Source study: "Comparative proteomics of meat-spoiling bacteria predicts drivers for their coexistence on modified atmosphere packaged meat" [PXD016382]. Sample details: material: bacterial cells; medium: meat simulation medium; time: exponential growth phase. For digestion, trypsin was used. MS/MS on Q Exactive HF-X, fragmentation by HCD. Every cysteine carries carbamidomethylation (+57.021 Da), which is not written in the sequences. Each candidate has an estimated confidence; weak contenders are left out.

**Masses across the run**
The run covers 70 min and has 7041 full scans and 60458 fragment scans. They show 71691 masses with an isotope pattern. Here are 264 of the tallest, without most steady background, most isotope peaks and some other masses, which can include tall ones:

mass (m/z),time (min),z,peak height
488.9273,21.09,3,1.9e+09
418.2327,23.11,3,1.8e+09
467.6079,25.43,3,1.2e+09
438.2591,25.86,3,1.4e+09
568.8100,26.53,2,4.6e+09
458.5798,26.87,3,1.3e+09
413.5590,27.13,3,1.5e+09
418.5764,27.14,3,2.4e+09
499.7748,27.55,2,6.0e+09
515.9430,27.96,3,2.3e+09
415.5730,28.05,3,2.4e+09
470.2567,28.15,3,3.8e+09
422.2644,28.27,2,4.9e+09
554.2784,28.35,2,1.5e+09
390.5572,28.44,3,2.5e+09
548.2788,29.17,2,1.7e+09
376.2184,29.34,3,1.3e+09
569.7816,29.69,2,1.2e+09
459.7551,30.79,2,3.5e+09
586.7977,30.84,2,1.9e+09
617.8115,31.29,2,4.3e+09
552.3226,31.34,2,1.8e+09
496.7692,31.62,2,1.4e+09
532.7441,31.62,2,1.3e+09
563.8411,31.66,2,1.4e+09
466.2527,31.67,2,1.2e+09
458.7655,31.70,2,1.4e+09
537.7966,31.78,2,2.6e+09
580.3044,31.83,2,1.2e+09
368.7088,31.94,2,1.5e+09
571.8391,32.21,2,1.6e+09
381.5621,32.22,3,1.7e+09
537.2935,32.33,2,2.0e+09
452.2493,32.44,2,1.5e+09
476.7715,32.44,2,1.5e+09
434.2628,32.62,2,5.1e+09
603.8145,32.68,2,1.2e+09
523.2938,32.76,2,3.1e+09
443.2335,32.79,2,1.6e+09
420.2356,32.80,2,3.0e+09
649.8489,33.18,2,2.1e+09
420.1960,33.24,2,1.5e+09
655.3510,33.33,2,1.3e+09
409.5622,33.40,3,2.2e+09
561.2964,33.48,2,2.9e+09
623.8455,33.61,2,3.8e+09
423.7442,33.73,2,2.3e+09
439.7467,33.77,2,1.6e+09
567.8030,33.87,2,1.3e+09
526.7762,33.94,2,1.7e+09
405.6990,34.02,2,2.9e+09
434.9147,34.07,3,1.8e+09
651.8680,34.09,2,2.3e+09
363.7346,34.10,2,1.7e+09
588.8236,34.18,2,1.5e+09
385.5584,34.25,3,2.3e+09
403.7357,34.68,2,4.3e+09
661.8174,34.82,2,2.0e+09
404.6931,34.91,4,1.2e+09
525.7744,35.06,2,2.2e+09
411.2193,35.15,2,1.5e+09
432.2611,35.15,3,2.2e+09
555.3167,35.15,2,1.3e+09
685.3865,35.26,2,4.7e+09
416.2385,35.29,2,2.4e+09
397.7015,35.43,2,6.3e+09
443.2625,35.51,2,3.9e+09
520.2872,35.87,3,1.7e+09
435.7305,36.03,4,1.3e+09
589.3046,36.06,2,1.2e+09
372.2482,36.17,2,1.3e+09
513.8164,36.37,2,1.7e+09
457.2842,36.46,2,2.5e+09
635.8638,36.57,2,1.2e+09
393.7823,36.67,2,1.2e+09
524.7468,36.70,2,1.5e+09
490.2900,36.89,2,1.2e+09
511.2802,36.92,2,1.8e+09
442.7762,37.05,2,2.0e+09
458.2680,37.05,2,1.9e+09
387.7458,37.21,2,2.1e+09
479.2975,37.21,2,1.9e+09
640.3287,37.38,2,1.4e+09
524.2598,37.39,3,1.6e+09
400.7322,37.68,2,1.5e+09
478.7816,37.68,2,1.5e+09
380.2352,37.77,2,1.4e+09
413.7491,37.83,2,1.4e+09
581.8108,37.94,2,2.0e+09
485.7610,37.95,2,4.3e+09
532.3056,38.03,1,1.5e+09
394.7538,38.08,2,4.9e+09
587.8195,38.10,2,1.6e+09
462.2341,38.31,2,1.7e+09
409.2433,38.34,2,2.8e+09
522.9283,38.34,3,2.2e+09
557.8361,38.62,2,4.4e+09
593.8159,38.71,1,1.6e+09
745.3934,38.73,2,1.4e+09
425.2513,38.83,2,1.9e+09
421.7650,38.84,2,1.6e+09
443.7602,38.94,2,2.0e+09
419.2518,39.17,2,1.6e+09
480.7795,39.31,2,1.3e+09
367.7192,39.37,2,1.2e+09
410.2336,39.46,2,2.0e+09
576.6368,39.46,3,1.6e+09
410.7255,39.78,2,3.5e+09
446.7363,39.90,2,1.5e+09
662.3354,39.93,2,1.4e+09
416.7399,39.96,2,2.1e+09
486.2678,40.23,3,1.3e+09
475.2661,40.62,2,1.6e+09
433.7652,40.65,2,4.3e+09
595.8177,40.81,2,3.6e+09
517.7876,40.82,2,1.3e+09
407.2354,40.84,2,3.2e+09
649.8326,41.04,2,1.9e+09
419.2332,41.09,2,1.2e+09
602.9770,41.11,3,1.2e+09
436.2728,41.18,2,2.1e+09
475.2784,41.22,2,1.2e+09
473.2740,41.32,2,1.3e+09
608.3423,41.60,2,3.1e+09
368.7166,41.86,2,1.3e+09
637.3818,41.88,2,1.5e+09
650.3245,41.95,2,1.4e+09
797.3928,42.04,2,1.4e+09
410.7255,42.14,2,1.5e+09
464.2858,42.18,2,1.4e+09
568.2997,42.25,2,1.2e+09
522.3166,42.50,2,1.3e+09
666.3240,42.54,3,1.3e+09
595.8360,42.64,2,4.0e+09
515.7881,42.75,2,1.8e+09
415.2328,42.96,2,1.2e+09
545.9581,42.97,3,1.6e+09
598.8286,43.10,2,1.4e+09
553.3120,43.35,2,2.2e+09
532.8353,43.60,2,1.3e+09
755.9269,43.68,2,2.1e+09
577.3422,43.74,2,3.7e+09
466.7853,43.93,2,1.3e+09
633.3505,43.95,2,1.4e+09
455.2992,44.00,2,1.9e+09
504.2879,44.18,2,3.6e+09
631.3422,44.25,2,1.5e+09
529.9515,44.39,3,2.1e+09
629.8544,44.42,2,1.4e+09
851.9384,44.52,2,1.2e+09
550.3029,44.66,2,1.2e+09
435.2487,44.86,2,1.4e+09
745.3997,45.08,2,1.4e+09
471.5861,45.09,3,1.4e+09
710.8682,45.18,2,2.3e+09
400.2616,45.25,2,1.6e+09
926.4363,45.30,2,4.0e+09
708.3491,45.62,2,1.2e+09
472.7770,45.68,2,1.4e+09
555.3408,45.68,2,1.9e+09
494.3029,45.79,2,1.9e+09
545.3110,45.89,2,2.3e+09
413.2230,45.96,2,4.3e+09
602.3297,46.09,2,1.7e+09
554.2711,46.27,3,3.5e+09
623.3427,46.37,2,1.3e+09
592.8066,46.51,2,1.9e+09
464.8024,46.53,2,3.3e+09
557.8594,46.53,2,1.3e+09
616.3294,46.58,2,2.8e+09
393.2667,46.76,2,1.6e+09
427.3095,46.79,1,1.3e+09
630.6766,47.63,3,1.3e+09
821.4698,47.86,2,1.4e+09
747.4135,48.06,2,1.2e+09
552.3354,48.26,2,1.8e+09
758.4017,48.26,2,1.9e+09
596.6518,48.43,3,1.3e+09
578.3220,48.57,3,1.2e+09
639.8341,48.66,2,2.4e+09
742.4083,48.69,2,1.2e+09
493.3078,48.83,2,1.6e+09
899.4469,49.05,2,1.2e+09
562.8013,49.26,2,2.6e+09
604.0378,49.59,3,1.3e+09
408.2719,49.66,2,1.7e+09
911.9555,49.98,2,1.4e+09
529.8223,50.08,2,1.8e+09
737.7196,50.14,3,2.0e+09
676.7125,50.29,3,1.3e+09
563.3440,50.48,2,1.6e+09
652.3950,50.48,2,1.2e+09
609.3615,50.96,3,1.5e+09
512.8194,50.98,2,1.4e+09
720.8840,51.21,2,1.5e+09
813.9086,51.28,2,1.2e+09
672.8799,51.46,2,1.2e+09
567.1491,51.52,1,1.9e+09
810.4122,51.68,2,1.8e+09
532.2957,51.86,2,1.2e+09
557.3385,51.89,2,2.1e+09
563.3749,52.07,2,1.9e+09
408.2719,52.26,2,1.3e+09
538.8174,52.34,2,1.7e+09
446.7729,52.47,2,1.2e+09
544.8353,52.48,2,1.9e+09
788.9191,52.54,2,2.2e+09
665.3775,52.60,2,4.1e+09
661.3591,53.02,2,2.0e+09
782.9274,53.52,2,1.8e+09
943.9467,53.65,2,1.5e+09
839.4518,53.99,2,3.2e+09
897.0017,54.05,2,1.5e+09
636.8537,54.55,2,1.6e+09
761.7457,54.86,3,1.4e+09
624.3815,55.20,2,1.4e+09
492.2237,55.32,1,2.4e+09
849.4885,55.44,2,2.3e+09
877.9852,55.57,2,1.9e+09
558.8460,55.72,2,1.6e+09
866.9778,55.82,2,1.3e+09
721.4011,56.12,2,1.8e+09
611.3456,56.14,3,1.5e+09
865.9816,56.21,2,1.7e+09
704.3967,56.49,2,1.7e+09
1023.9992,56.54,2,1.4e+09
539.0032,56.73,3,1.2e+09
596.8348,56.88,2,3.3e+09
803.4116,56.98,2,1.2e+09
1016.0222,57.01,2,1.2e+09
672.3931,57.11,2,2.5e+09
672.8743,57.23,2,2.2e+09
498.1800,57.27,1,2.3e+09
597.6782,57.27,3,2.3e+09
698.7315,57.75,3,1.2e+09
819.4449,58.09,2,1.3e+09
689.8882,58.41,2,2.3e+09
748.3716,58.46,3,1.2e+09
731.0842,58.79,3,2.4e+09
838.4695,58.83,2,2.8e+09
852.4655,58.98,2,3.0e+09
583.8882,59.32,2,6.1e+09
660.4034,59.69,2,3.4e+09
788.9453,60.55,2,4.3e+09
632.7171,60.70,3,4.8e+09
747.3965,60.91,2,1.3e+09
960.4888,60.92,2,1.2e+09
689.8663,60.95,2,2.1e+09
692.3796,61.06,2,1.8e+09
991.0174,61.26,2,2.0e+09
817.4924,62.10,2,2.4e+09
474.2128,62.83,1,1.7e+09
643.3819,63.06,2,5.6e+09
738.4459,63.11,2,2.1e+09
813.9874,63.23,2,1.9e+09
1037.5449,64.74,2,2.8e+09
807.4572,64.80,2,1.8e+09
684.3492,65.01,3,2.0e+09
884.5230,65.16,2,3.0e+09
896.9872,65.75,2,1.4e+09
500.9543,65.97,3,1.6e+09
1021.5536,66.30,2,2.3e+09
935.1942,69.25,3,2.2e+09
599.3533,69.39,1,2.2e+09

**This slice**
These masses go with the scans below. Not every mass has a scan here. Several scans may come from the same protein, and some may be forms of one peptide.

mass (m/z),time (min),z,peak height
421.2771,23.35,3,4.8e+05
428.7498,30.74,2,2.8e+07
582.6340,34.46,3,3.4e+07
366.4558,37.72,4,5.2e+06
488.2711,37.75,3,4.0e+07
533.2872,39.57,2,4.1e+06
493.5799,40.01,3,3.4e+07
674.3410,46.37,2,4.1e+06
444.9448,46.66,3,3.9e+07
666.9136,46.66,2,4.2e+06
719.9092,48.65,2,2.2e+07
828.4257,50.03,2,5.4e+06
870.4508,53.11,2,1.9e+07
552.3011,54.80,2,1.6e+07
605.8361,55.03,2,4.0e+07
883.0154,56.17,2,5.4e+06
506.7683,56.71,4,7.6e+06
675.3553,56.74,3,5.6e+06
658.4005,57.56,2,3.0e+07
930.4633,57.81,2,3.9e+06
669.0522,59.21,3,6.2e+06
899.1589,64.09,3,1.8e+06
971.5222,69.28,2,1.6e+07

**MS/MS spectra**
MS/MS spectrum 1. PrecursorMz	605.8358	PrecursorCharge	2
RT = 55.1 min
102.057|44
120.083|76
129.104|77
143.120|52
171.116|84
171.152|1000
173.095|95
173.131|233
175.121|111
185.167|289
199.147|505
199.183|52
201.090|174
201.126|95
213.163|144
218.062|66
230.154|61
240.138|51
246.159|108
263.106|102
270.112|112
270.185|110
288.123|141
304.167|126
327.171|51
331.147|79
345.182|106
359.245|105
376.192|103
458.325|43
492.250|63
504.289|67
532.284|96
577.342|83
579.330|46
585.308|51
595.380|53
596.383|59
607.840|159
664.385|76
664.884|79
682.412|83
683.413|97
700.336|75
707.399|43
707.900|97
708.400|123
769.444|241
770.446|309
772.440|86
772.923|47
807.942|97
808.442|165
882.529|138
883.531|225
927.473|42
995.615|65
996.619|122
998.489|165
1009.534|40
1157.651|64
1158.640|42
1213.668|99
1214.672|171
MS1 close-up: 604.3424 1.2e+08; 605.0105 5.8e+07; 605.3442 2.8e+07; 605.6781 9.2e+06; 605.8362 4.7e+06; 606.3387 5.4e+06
Top hit: IVANIDGFFSK
How sure: good
From: Coenzyme A biosynthesis bifunctional protein CoaBC (coaBC, A0A2X0R907)
Marked peaks: 185.167 -> a2 | 998.489 -> y9 | 213.163 -> b2 | 129.104 -> y1-H2O | 120.083 -> Imm-F | 700.336 -> y6 | 585.308 -> y5 | 927.473 -> y8

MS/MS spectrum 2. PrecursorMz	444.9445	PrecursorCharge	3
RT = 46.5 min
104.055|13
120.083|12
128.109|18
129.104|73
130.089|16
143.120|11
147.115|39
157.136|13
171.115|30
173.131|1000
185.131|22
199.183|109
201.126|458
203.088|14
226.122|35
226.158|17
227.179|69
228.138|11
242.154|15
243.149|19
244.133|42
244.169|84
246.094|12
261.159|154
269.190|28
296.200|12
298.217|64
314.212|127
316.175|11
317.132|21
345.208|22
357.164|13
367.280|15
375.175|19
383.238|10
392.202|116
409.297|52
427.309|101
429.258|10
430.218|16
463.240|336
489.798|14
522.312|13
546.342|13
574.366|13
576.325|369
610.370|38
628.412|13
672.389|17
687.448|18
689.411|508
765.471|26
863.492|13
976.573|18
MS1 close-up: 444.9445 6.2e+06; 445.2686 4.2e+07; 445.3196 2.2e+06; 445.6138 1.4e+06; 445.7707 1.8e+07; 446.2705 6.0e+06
Top hit: LGAINVHASLLPK
How sure: good
From: Methionyl-tRNA formyltransferase (fmt, A0A1D2JXB8)
Marked peaks: 244.169 -> y2 | 129.104 -> y1-H2O | 147.115 -> y1 | 610.370 -> y12^2 | 171.115 -> b2 | 765.471 -> y7 | 976.573 -> b10 | 226.158 -> y2-H2O | 130.089 -> y1-NH3 | 242.154 -> b3 | 489.798 -> y9^2 | 863.492 -> b9 | 546.342 -> y10^2 | 628.412 -> y6 | 143.120 -> a2 | 383.238 -> y7^2
Likely co-fragmented peptide: SLLLAMNK, 2+, precursor 445.27. Ions: 201.126 -> b2 | 261.159 -> y2 | 314.212 -> b3 | 392.202 -> y3 | 463.240 -> y4 | 576.325 -> y5 | 689.411 -> y6

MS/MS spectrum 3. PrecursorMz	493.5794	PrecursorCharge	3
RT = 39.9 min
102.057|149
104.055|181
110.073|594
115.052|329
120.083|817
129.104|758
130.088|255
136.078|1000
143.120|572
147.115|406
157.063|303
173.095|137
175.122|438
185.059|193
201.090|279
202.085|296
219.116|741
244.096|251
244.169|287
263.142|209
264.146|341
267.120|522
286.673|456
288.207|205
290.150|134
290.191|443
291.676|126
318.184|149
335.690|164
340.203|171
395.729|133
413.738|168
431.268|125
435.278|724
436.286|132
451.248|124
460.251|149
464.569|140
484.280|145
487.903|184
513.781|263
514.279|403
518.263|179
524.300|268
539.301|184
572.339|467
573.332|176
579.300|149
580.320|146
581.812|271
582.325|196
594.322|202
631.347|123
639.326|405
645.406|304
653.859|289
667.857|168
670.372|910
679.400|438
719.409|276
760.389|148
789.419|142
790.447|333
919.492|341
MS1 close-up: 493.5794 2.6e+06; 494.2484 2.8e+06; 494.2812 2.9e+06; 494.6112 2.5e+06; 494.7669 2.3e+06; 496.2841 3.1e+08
Top hit: SNDDKEAFHFIR
How sure: firm
From: Coenzyme A biosynthesis bifunctional protein CoaBC (coaBC, A0A2X0R907)
Marked peaks: 120.083 -> Imm-F | 435.278 -> y3 | 110.073 -> Imm-H | 572.339 -> y4 | 286.673 -> y4^2 | 175.122 -> y1 | 639.326 -> y10^2 | 919.492 -> y7 | 790.447 -> y6 | 202.085 -> b2 | 719.409 -> y5 | 581.812 -> y9^2 | 524.300 -> y8^2 | 288.207 -> y2 | 185.059 -> b2-NH3 | 487.903 -> precursor-NH3^3 | 460.251 -> y7^2 | 102.057 -> Imm-E | 464.569 -> y11^3 | 395.729 -> y6^2 | 451.248 -> y7-H2O^2
Likely co-fragmented peptide: GGEVTLLGNK, 2+, precursor 494.29. Ions: 115.052 -> b2 | 147.115 -> y1 | 244.096 -> b3 | 318.184 -> y3 | 431.268 -> y4 | 645.406 -> y6

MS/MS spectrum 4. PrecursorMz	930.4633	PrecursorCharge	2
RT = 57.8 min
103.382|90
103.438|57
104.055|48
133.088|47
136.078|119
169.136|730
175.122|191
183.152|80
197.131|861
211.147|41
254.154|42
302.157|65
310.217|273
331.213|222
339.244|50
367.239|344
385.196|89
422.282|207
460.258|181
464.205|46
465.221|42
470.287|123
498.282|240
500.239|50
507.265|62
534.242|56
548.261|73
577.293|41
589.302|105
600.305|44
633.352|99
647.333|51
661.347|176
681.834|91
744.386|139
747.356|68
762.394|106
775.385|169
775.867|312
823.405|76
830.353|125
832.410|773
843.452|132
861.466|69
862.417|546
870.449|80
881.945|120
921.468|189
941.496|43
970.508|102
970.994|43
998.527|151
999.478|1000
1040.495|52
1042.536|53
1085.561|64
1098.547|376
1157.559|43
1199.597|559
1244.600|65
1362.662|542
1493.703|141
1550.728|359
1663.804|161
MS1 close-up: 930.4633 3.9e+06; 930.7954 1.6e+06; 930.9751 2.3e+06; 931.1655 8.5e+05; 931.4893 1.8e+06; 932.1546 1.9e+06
Top hit: unassigned

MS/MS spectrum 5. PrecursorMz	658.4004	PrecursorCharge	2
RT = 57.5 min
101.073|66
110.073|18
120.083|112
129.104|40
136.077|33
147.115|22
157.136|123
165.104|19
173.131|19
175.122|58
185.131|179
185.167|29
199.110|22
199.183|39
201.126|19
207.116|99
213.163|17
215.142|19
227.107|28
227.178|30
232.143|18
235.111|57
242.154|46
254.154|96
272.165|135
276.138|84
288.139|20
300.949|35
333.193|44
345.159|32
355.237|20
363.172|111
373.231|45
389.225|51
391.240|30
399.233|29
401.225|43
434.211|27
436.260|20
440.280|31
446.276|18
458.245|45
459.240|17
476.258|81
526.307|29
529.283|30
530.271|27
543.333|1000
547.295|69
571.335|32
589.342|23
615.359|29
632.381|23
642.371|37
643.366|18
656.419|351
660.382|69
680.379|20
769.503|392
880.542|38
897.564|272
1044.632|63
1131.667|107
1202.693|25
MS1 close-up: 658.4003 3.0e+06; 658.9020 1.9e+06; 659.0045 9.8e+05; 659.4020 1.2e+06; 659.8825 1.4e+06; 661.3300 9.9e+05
Top hit: LASFQLIPISAR
How sure: firm
From: Heat-inducible transcription repressor HrcA (hrcA, A0A1D2JWR9)
Marked peaks: 543.333 -> y5 | 769.503 -> y7 | 656.419 -> y6 | 897.564 -> y8 | 185.131 -> b2 | 272.165 -> b3 | 157.136 -> a2 | 120.083 -> Imm-F | 363.172 -> SFQ internal | 1131.667 -> y10 | 207.116 -> SF-CO internal | 254.154 -> b3-H2O | 276.138 -> FQ internal | 476.258 -> SFQL internal | 547.295 -> b5 | 660.382 -> b6 | 101.073 -> Imm-Q | 1044.632 -> y9 | 175.122 -> y1 | 235.111 -> SF internal | 389.225 -> FQL internal | 242.154 -> QL internal | 333.193 -> y3 | 401.225 -> b4-H2O | 199.183 -> LI-CO internal | 880.542 -> y8-NH3 | 642.371 -> b6-H2O | 345.159 -> SFQ-H2O internal | 440.280 -> y8-H2O^2 | 227.178 -> LI internal | 529.283 -> b5-H2O | 526.307 -> y5-NH3 | 434.211 -> ASFQ internal | 530.271 -> b5-NH3 | 632.381 -> a6 | 355.237 -> QLI internal | 201.126 -> IS internal | 173.131 -> IS-CO internal | 446.276 -> y4

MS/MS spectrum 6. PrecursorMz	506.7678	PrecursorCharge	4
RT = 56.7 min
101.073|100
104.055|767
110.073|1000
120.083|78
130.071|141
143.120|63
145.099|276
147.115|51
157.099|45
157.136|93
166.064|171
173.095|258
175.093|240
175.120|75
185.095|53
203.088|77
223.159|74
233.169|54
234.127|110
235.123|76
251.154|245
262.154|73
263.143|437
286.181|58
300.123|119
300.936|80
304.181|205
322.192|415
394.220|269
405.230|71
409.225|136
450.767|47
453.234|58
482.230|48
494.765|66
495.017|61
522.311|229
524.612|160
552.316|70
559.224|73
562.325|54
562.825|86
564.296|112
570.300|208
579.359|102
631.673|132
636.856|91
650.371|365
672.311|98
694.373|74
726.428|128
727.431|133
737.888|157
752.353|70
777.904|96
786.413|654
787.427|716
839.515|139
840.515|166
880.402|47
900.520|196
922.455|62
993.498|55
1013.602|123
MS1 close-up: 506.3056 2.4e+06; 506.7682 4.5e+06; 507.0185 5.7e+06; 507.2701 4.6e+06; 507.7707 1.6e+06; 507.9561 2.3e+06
Top hit: MAIHPSDMQLIHQLFSR
How sure: firm
From: Heat-inducible transcription repressor HrcA (hrcA, A0A1D2JWR9)
Marked peaks: 110.073 -> Imm-H | 104.055 -> Imm-M | 787.427 -> y6 | 786.413 -> y13^2 | 322.192 -> AIH internal | 650.371 -> y5 | 394.220 -> y6^2 | 251.154 -> IH internal | 175.093 -> a2 | 522.311 -> y4 | 570.300 -> y14^3 | 900.520 -> y7 | 524.612 -> y13^3 | 737.888 -> y12^2 | 409.225 -> y3 | 631.673 -> y16^3 | 1013.602 -> y8 | 300.123 -> PSD internal | 101.073 -> Imm-Q | 672.311 -> PSDMQL internal | 777.904 -> y13-NH3^2 | 636.856 -> y10^2 | 562.825 -> y9-NH3^2 | 120.083 -> Imm-F | 203.088 -> b2 | 235.123 -> HP internal | 175.120 -> y1 | 694.373 -> y11^2 | 223.159 -> IH-CO internal | 559.224 -> PSDMQ internal | 262.154 -> y2 | 752.353 -> b7 | 453.234 -> b4 | 562.325 -> y9-H2O^2 | 185.095 -> PS internal | 450.767 -> y7^2 | 157.099 -> PS-CO internal

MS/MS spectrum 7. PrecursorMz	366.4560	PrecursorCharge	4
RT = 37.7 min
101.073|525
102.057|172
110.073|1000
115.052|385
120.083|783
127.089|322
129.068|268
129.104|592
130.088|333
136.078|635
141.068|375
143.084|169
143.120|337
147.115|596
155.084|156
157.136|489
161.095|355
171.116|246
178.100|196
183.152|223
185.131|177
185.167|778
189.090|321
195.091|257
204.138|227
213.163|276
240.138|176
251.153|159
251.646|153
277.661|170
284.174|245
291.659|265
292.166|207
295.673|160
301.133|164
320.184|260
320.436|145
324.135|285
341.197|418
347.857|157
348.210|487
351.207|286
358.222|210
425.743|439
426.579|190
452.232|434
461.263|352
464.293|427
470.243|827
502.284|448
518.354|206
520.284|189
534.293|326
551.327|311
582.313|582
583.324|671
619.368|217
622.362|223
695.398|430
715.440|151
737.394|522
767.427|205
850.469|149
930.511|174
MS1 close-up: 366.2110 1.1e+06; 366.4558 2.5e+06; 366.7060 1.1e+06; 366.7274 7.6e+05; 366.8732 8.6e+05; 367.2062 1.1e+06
Top hit: GGAPIHYALIEGHK
How sure: firm
From: Methionyl-tRNA formyltransferase (fmt, A0A1D2JXB8)
Marked peaks: 110.073 -> Imm-H | 470.243 -> y4 | 583.324 -> y5 | 136.078 -> Imm-Y | 147.115 -> y1 | 129.104 -> y1-H2O | 582.313 -> y10-NH3^2 | 348.210 -> PIH internal | 452.232 -> y4-H2O | 695.398 -> PIHYAL internal | 341.197 -> y3 | 115.052 -> b2 | 130.088 -> y1-NH3 | 534.293 -> y9^2 | 324.135 -> EGH internal | 320.184 -> y11^4 | 284.174 -> y2 | 292.166 -> y5^2 | 767.427 -> y7 | 426.579 -> y11^3 | 930.511 -> y8 | 102.057 -> Imm-E | 320.436 -> y11^4 13C

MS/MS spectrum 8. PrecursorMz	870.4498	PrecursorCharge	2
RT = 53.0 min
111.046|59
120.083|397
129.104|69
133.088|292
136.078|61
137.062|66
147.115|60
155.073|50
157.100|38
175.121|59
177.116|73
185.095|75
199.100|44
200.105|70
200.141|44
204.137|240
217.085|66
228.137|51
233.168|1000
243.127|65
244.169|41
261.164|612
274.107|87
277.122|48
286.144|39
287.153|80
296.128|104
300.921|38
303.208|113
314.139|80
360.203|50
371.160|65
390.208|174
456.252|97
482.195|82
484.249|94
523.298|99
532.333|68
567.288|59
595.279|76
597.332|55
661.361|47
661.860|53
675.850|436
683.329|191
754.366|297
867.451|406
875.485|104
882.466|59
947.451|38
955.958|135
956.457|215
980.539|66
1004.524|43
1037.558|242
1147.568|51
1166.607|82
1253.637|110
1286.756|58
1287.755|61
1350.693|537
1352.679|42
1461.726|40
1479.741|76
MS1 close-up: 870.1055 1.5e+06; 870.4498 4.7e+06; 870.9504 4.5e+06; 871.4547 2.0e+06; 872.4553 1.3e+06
Top hit: FIEPSEGILACGYVGK
How sure: firm
From: Coenzyme A biosynthesis bifunctional protein CoaBC (coaBC, A0A2X0R907)
Marked peaks: 233.168 -> a2 | 261.164 -> b2 | 1350.693 -> y13 | 675.850 -> y13^2 | 867.451 -> y8 | 120.083 -> Imm-F | 754.366 -> y7 | 1037.558 -> y10 | 204.137 -> y2 | 683.329 -> y6 | 390.208 -> b3 | 303.208 -> y3 | 1253.637 -> y12 | 296.128 -> EPS-H2O internal | 523.298 -> y5 | 484.249 -> PSEGI internal | 274.107 -> SEG internal | 1166.607 -> y11 | 314.139 -> EPS internal | 1479.741 -> y14 | 185.095 -> PS internal | 129.104 -> y1-H2O | 980.539 -> y9 | 217.085 -> SE internal | 371.160 -> PSEG internal | 136.078 -> Imm-Y | 147.115 -> y1 | 597.332 -> PSEGIL internal | 1461.726 -> y14-H2O | 157.100 -> VG internal

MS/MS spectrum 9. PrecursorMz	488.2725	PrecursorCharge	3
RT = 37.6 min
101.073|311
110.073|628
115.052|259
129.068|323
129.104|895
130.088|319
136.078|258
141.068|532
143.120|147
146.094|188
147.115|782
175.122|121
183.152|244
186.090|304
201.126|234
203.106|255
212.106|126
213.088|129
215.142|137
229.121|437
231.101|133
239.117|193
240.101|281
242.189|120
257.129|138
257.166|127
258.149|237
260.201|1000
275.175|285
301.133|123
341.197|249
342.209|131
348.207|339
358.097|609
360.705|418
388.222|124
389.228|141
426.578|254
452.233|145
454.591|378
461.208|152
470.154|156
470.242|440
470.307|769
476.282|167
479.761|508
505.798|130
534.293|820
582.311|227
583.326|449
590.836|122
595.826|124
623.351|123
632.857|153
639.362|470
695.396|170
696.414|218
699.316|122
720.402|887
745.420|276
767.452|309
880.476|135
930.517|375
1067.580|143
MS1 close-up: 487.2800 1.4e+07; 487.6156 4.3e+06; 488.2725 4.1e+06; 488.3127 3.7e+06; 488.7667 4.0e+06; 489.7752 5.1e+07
Same neutral mass as scan 7, at another charge and at about the same time. Shared peaks include that scan's b2, y1, y3, y4, y5, y8, y9^2 and y11^3.
Top hit: GGAPIHYALIEGHK
How sure: firm
From: Methionyl-tRNA formyltransferase (fmt, A0A1D2JXB8)
Marked peaks: 129.104 -> y1-H2O | 534.293 -> y9^2 | 147.115 -> y1 | 110.073 -> Imm-H | 639.362 -> y11^2 | 583.326 -> y5 | 470.242 -> y4 | 930.517 -> y8 | 348.207 -> PIH internal | 130.088 -> y1-NH3 | 767.452 -> y7 | 186.090 -> b3 | 115.052 -> b2 | 136.078 -> Imm-Y | 426.578 -> y11^3 | 341.197 -> y3 | 582.311 -> PIHYA internal | 696.414 -> y6 | 695.396 -> PIHYAL internal | 452.233 -> y4-H2O | 1067.580 -> y9 | 880.476 -> b9 | 590.836 -> y10^2

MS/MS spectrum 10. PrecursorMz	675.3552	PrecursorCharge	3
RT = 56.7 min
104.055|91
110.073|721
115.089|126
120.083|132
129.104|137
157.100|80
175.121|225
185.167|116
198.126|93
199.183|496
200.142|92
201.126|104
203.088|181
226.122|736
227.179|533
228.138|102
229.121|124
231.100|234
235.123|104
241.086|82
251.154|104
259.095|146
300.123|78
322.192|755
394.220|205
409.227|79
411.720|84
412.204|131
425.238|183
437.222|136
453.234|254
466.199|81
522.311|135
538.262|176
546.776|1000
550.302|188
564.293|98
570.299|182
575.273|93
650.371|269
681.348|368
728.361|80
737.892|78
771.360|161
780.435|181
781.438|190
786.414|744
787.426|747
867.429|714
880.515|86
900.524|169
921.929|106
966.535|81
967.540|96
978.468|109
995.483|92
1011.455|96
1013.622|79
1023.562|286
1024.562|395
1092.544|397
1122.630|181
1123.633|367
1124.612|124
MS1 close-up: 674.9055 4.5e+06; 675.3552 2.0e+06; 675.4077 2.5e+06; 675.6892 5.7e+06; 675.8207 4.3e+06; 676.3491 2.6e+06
The same neutral mass as scan 6, in a different charge state and at about the same time. The peaks in common include scan 6's y4, y5, y6, y6^2, y7, y12^2, y13^2 and y14^3.
Top hit: MAIHPSDMQLIHQLFSR
How sure: firm
From: Heat-inducible transcription repressor HrcA (hrcA, A0A1D2JWR9)
Marked peaks: 322.192 -> AIH internal | 787.426 -> y6 | 786.414 -> y13^2 | 110.073 -> Imm-H | 650.371 -> y5 | 453.234 -> b4 | 175.121 -> y1 | 394.220 -> y6^2 | 425.238 -> a4 | 570.299 -> y14^3 | 203.088 -> b2 | 900.524 -> y7 | 522.311 -> y4 | 120.083 -> Imm-F | 1011.455 -> b9 | 104.055 -> Imm-M | 409.227 -> y3 | 737.892 -> y12^2 | 300.123 -> PSD internal
Likely co-fragmented peptide: LLVGSVTEYVIR, 2+, precursor 674.91. Ions: 227.179 -> b2 | 780.435 -> y6 | 966.535 -> y8 | 1023.562 -> y9 | 1122.630 -> y10

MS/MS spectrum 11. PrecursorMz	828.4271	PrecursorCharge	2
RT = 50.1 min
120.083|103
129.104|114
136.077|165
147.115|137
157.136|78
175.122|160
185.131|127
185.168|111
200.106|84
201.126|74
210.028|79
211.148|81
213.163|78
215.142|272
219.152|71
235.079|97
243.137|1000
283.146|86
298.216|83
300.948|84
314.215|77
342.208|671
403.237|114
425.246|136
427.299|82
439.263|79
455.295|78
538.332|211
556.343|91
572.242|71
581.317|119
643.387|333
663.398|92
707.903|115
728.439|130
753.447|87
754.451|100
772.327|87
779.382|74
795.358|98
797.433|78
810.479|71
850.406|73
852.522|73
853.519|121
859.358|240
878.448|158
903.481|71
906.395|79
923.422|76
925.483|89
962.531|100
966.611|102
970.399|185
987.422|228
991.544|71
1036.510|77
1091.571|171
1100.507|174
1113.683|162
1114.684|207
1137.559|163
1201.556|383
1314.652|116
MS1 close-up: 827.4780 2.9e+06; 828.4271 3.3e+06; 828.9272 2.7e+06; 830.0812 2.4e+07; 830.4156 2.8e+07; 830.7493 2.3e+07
Top hit: IEVITIQSAEDM(ox)YK
How sure: firm
From: Coenzyme A biosynthesis bifunctional protein CoaBC (coaBC, A0A2X0R907)
Marked peaks: 243.137 -> b2 | 342.208 -> b3 | 1201.556 -> y10 | 215.142 -> a2 | 859.358 -> y7 | 987.422 -> y8 | 538.332 -> b5-H2O | 970.399 -> y8-NH3 | 1100.507 -> y9 | 136.077 -> Imm-Y | 1137.559 -> y10-CH4SO | 147.115 -> y1 | 1314.652 -> y11 | 129.104 -> y1-H2O | 185.168 -> VI-CO internal | 795.358 -> y7-CH4SO | 556.343 -> b5 | 772.327 -> y6 | 427.299 -> a4 | 455.295 -> b4 | 213.163 -> VI internal | 1036.510 -> y9-CH4SO | 314.215 -> a3 | 923.422 -> y8-CH4SO | 572.242 -> y4

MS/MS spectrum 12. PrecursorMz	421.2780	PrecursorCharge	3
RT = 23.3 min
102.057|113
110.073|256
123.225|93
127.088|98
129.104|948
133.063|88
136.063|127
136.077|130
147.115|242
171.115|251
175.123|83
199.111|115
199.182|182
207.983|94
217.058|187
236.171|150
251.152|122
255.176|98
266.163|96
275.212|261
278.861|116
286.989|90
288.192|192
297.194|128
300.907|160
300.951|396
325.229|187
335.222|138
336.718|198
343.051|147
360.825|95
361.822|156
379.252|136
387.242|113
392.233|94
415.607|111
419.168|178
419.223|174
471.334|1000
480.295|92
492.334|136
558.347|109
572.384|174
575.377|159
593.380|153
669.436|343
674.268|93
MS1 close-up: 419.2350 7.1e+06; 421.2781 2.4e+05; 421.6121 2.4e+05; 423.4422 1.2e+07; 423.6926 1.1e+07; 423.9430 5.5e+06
Top hit: KHILTPTPVKK
How sure: firm
From: Methionyl-tRNA formyltransferase (fmt, A0A1D2JXB8)
Marked peaks: 471.334 -> y4 | 129.104 -> y1-H2O | 669.436 -> y6 | 275.212 -> y2 | 110.073 -> Imm-H | 171.115 -> TP-CO internal | 147.115 -> y1 | 336.718 -> b6-H2O^2 | 288.192 -> b5-H2O^2 | 325.229 -> PVK internal | 572.384 -> y5 | 575.377 -> b5-H2O | 593.380 -> b5 | 236.171 -> y4^2 | 335.222 -> y6^2 | 379.252 -> b3 | 492.334 -> b4 | 297.194 -> b5^2 | 251.152 -> HI internal | 199.111 -> TP internal | 387.242 -> b7-H2O^2 | 558.347 -> b10^2 | 266.163 -> b2

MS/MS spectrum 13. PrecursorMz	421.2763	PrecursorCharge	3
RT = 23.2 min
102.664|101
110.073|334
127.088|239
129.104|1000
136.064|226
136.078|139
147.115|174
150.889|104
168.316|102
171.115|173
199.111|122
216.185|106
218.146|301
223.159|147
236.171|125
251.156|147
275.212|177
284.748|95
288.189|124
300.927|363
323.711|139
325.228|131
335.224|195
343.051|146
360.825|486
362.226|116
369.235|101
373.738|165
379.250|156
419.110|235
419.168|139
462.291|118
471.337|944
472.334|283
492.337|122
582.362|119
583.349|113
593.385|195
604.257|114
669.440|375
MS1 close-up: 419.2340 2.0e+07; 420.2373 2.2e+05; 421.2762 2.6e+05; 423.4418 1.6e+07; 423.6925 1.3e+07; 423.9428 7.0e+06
The same precursor as scan 12 and at about the same time. Recurring here: scan 12's b4, b5, y1, y2, y4, y4^2, y6 and y6^2.
Top hit: KHILTPTPVKK
How sure: firm
From: Methionyl-tRNA formyltransferase (fmt, A0A1D2JXB8)
Marked peaks: 129.104 -> y1-H2O | 471.337 -> y4 | 669.440 -> y6 | 110.073 -> Imm-H | 593.385 -> b5 | 335.224 -> y6^2 | 275.212 -> y2 | 147.115 -> y1 | 379.250 -> b3 | 325.228 -> PVK internal | 236.171 -> y4^2 | 288.189 -> b5-H2O^2 | 492.337 -> b4 | 362.226 -> b3-NH3

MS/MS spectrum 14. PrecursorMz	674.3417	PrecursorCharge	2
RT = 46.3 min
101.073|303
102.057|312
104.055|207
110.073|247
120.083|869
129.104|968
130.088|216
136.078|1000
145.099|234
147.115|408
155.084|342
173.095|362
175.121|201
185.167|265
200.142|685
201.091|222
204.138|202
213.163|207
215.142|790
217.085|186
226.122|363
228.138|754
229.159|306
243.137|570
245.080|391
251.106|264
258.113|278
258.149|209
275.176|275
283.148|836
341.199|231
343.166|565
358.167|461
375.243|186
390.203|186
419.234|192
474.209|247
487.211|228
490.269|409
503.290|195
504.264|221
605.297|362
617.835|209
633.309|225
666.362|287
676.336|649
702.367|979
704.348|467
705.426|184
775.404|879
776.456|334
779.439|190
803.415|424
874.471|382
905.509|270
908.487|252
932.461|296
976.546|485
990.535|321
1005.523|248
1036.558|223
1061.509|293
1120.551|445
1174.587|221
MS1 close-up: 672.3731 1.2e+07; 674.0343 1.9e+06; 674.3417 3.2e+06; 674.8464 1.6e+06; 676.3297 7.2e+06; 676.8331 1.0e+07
Top hit: NLDMVVAN(deam)DISR
How sure: firm
From: Coenzyme A biosynthesis bifunctional protein CoaBC (coaBC, A0A2X0R907)
Marked peaks: 775.404 -> y7 | 228.138 -> b2 | 200.142 -> a2 | 676.336 -> y6 | 343.166 -> b3 | 1120.551 -> y10 | 490.269 -> y4 | 874.471 -> y8 | 605.297 -> y5 | 1005.523 -> y9 | 474.209 -> b4 | 104.055 -> Imm-M | 175.121 -> y1 | 375.243 -> y3

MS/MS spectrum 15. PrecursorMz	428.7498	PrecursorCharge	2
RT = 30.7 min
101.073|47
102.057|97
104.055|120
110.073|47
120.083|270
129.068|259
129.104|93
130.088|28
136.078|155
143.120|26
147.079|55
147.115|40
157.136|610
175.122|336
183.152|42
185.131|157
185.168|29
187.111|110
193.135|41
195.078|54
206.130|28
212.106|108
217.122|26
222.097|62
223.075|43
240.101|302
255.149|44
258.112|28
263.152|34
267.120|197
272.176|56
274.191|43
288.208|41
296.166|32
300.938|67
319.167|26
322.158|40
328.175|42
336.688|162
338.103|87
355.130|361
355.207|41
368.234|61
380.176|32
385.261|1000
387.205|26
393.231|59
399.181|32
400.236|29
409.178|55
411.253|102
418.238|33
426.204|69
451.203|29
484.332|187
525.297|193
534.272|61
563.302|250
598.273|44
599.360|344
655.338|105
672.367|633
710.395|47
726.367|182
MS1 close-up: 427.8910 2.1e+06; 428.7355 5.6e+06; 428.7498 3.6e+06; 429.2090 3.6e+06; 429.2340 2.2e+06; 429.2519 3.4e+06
Top hit: AIFNHVR
How sure: firm
From: Methionyl-tRNA formyltransferase (fmt, A0A1D2JXB8)
Marked peaks: 672.367 -> y5 | 157.136 -> a2 | 175.122 -> y1 | 120.083 -> Imm-F | 525.297 -> y4 | 336.688 -> y5^2 | 185.131 -> b2 | 655.338 -> y5-NH3 | 411.253 -> y3 | 393.231 -> y6^2 | 110.073 -> Imm-H | 274.191 -> y2 | 328.175 -> y5-NH3^2 | 263.152 -> y4^2 | 399.181 -> FNH internal

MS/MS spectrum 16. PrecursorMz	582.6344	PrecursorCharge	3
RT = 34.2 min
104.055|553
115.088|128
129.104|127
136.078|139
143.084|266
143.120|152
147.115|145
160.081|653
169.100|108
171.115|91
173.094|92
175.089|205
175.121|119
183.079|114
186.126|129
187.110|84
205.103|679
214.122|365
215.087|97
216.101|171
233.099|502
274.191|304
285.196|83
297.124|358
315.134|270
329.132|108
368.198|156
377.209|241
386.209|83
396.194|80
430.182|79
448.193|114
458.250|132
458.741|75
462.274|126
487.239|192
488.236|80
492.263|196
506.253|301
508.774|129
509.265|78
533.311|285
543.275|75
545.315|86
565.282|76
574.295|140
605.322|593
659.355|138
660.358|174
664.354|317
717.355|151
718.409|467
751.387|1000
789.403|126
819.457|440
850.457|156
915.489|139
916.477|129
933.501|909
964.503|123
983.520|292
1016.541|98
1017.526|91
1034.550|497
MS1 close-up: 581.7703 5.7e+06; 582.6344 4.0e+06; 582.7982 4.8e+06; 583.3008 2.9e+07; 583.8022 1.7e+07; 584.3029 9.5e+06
Top hit: AAAVADYTPDAYRPHK
How sure: good
From: Coenzyme A biosynthesis bifunctional protein CoaBC (coaBC, A0A2X0R907)
Marked peaks: 214.122 -> b3 | 983.520 -> y8 | 143.084 -> b2 | 492.263 -> y8^2 | 717.355 -> y12^2 | 147.115 -> y1 | 136.078 -> Imm-Y | 186.126 -> a3 | 115.088 -> a2 | 129.104 -> y1-H2O
Likely co-fragmented peptide: MTNTLVETEK, 2+, precursor 583.30. Ions: 233.099 -> b2 | 377.209 -> y3 | 448.193 -> b4 | 506.253 -> y4 | 605.322 -> y5 | 718.409 -> y6 | 819.457 -> y7 | 933.501 -> y8 | 1034.550 -> y9

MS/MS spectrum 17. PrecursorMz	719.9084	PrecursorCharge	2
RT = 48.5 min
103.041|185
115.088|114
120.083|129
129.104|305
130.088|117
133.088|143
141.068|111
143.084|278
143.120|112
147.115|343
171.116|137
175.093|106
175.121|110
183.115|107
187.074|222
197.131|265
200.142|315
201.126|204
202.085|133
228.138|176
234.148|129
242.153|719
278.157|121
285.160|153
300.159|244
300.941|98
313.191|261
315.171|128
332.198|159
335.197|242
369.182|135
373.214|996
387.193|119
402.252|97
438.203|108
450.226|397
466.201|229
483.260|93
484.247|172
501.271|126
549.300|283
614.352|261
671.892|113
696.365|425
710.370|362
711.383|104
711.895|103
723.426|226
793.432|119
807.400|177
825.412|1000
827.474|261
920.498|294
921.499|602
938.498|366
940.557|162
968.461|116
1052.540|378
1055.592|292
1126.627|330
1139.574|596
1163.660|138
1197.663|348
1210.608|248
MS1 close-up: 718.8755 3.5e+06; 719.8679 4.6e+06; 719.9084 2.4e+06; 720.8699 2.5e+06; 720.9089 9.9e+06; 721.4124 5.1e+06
Top hit: AAVAADLNVLQPEK
How sure: firm
From: Methionyl-tRNA formyltransferase (fmt, A0A1D2JXB8)
Marked peaks: 373.214 -> y3 | 242.153 -> b3 | 1197.663 -> y11 | 147.115 -> y1 | 1126.627 -> y10 | 129.104 -> y1-H2O | 1055.592 -> y9 | 143.084 -> b2 | 313.191 -> b4 | 827.474 -> y7 | 484.247 -> y4-NH3 | 940.557 -> y8 | 1163.660 -> b12 | 501.271 -> y4 | 130.088 -> y1-NH3 | 115.088 -> a2 | 483.260 -> y4-H2O
Likely co-fragmented peptide: ADLSNIEFVDTSK, 2+, precursor 719.87. Ions: 187.074 -> b2 | 234.148 -> y2 | 300.159 -> b3 | 335.197 -> y3 | 387.193 -> b4 | 450.226 -> y4 | 696.365 -> y6 | 825.412 -> y7 | 938.498 -> y8 | 1052.540 -> y9 | 1139.574 -> y10

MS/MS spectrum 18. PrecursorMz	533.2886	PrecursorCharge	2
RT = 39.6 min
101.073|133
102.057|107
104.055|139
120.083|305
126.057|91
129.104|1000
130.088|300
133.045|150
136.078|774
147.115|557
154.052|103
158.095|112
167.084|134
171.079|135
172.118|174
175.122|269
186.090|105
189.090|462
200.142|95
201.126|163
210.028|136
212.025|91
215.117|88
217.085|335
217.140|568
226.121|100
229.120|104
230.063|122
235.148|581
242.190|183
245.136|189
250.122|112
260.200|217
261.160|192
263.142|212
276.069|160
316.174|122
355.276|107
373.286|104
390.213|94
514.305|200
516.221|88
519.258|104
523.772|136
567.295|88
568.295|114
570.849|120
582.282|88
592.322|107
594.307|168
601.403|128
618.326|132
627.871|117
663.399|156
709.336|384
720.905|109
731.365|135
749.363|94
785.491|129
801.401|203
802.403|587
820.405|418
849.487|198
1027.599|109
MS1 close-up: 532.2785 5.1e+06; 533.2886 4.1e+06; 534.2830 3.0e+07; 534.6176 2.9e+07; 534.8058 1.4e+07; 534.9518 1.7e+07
Top hit: SETM(ox)DIIIK
How sure: firm
From: Coenzyme A biosynthesis bifunctional protein CoaBC (coaBC, A0A2X0R907)
Marked peaks: 129.104 -> y1-H2O | 147.115 -> y1 | 189.090 -> a2 | 217.085 -> b2 | 130.088 -> y1-NH3 | 260.200 -> y2 | 849.487 -> y7 | 242.190 -> y2-H2O | 104.055 -> Imm-M | 785.491 -> y7-CH4SO | 601.403 -> y5 | 102.057 -> Imm-E | 355.276 -> y3-H2O | 373.286 -> y3
Likely co-fragmented peptide: MIAMVEGSAR, 2+, precursor 532.77. Ions: 175.122 -> y1 | 245.136 -> b2 | 316.174 -> b3 | 390.213 -> y4 | 519.258 -> y5 | 618.326 -> y6 | 820.405 -> y8

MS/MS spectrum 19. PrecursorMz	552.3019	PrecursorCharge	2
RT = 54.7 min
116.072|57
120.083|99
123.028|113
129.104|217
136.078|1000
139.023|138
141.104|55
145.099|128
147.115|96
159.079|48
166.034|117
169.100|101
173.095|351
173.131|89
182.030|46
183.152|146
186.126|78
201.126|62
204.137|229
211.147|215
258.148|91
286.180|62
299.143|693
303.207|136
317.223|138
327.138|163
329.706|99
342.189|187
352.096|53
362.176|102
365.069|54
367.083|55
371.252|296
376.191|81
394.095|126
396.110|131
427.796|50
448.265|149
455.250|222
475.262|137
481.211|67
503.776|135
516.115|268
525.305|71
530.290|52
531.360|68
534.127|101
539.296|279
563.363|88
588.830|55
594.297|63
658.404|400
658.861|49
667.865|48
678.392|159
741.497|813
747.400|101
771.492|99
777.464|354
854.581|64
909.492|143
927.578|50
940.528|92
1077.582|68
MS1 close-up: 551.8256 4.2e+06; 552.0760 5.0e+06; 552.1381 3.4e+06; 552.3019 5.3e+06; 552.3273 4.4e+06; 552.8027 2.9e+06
Top hit: YYVDFLVGK
How sure: firm
From: Heat-inducible transcription repressor HrcA (hrcA, A0A1D2JWR9)
Marked peaks: 136.078 -> Imm-Y | 299.143 -> a2 | 777.464 -> y7 | 204.137 -> y2 | 129.104 -> y1-H2O | 327.138 -> b2 | 678.392 -> y6 | 475.262 -> VDFL internal | 303.207 -> y3 | 362.176 -> VDF internal | 120.083 -> Imm-F | 147.115 -> y1 | 940.528 -> y8 | 563.363 -> y5 | 376.191 -> DFL internal | 186.126 -> y2-H2O | 286.180 -> y3-NH3

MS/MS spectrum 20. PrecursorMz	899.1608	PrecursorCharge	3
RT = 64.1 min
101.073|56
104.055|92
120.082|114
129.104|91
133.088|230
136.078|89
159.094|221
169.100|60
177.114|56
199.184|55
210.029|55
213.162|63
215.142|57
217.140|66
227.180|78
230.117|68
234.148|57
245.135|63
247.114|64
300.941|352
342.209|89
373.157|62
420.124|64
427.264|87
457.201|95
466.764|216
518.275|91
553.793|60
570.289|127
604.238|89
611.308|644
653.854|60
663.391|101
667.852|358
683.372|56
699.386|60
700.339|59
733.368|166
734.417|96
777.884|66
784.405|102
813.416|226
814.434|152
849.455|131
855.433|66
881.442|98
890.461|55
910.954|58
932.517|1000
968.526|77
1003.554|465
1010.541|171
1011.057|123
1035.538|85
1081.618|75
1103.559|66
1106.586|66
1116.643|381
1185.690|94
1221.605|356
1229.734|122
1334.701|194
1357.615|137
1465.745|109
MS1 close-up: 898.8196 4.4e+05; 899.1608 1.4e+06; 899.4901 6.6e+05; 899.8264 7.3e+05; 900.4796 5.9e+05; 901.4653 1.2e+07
Top hit: IAHIEVADWADLMIIAPTTANTISK picked at isotope +1
How sure: firm
From: Coenzyme A biosynthesis bifunctional protein CoaBC (coaBC, A0A2X0R907)
Marked peaks: 932.517 -> y9 | 611.308 -> b11^2 | 1003.554 -> y10 | 1116.643 -> y11 | 667.852 -> b12^2 | 1221.605 -> b11 | 159.094 -> Imm-W | 466.764 -> y9^2 | 1334.701 -> b12 | 733.368 -> b13^2 | 849.455 -> b8 | 1229.734 -> y12 | 1465.745 -> b13 | 663.391 -> b6 | 734.417 -> b7 | 104.055 -> Imm-M | 129.104 -> y1-H2O | 518.275 -> b9^2 | 342.209 -> IEV internal | 1035.538 -> b9 | 227.180 -> II internal | 217.140 -> LM-CO internal | 1106.586 -> b10 | 245.135 -> LM internal | 373.157 -> ADW internal | 553.793 -> b10^2 | 169.100 -> AP internal | 215.142 -> TI internal | 234.148 -> y2 | 199.184 -> II-CO internal

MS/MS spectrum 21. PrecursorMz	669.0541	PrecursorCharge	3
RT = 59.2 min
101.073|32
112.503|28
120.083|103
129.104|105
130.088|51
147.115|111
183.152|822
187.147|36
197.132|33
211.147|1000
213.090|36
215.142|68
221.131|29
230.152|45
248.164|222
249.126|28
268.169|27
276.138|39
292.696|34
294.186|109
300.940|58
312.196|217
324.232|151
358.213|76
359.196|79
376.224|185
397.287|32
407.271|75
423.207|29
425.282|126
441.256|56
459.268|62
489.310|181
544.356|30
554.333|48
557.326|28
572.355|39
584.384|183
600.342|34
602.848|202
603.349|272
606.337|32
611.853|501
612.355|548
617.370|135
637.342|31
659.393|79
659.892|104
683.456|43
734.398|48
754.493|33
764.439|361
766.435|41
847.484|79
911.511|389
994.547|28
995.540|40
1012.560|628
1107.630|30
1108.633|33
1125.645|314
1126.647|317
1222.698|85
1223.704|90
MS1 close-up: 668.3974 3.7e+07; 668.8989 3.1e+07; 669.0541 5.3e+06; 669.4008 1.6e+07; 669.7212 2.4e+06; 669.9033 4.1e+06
Top hit: TKIIFMGTPDFAVPVLQK
How sure: good
From: Methionyl-tRNA formyltransferase (fmt, A0A1D2JXB8)
Marked peaks: 584.384 -> y5 | 147.115 -> y1 | 129.104 -> y1-H2O | 120.083 -> Imm-F | 130.088 -> y1-NH3 | 230.152 -> b2 | 683.456 -> y6 | 292.696 -> y5^2 | 754.493 -> y7 | 101.073 -> Imm-Q | 557.326 -> y10^2
Likely co-fragmented peptide: LPLTFFQIQTK, 2+, precursor 668.40. Ions: 211.147 -> b2 | 248.164 -> y2 | 324.232 -> b3 | 376.224 -> y3 | 425.282 -> b4 | 489.310 -> y4 | 572.355 -> b5 | 617.370 -> y5 | 764.439 -> y6 | 847.484 -> b7 | 911.511 -> y7 | 1012.560 -> y8 | 1125.645 -> y9 | 1222.698 -> y10

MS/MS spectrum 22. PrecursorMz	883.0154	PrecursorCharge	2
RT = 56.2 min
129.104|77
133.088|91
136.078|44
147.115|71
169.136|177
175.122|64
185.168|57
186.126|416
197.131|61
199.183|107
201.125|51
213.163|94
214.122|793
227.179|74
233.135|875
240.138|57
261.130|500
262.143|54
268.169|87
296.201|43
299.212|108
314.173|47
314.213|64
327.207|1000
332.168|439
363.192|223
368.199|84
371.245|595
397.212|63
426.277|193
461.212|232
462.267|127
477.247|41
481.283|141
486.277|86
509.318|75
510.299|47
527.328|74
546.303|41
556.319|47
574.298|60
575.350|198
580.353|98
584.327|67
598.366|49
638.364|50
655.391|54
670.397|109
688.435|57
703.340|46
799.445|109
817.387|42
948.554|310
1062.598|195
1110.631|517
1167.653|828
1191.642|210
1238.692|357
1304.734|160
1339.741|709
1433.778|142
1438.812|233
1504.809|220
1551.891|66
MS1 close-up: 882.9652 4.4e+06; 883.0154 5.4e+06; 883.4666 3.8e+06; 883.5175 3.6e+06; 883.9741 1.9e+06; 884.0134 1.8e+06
Top hit: NVLVTAGPTIEAIDPVR
How sure: good
From: Coenzyme A biosynthesis bifunctional protein CoaBC (coaBC, A0A2X0R907)
Marked peaks: 327.207 -> b3 | 1167.653 -> y11 | 214.122 -> b2 | 1339.741 -> y13 | 371.245 -> y3 | 1110.631 -> y10 | 186.126 -> a2 | 1238.692 -> y12 | 1438.812 -> y14 | 426.277 -> b4 | 169.136 -> PV-CO internal | 799.445 -> y7 | 670.397 -> y6 | 299.212 -> a3 | 580.353 -> b6-H2O | 213.163 -> VL internal | 486.277 -> y4 | 509.318 -> b5-H2O | 527.328 -> b5 | 584.327 -> y11^2 | 1551.891 -> y15 | 175.122 -> y1 | 314.213 -> LVT internal | 397.212 -> AIDP internal | 197.131 -> PV internal | 185.168 -> VL-CO internal | 655.391 -> b7 | 201.125 -> VT internal | 638.364 -> b7-NH3 | 598.366 -> b6 | 510.299 -> b5-NH3 | 296.201 -> LVT-H2O internal

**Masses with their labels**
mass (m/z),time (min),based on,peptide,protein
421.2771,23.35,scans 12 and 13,KHILTPTPVKK,fmt
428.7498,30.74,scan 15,AIFNHVR,fmt
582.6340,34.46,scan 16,AAAVADYTPDAYRPHK,coaBC
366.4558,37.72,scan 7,GGAPIHYALIEGHK,fmt
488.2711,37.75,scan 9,GGAPIHYALIEGHK,fmt
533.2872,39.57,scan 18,SETM(ox)DIIIK,coaBC
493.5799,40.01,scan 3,SNDDKEAFHFIR,coaBC
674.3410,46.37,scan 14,NLDMVVAN(deam)DISR,coaBC
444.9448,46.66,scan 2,LGAINVHASLLPK,fmt
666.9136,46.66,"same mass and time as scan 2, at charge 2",LGAINVHASLLPK,fmt
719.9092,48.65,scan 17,AAVAADLNVLQPEK,fmt
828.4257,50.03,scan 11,IEVITIQSAEDM(ox)YK,coaBC
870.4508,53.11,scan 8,FIEPSEGILACGYVGK,coaBC
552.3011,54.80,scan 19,YYVDFLVGK,hrcA
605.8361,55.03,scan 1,IVANIDGFFSK,coaBC
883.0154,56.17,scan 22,NVLVTAGPTIEAIDPVR,coaBC
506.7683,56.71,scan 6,MAIHPSDMQLIHQLFSR,hrcA
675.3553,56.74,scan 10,MAIHPSDMQLIHQLFSR,hrcA
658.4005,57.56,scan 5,LASFQLIPISAR,hrcA
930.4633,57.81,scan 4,unlabelled,-
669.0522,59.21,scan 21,TKIIFMGTPDFAVPVLQK,fmt
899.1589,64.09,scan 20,IAHIEVADWADLMIIAPTTANTISK picked at isotope +1,coaBC
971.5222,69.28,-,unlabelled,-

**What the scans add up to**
- Scans 1, 3, 8, 11, 14, 16, 18, 20 and 22: 9 peptides of Coenzyme A biosynthesis bifunctional protein CoaBC (coaBC, A0A2X0R907). These scans cover residues 71-95, 146-161, 170-180, 188-204, 244-257, 263-287, 291-302 and 342-353 of its 401 residues.
- Scans 2, 7, 9, 12, 13, 15, 17 and 21: 6 peptides of Methionyl-tRNA formyltransferase (fmt, A0A1D2JXB8). These scans cover residues 2-19, 42-66, 103-115, 118-131 and 221-227 of its 314 residues.
- Scans 5, 6, 10 and 19: 3 peptides of Heat-inducible transcription repressor HrcA (hrcA, A0A1D2JWR9). These scans cover residues 73-98 and 134-145 of its 348 residues.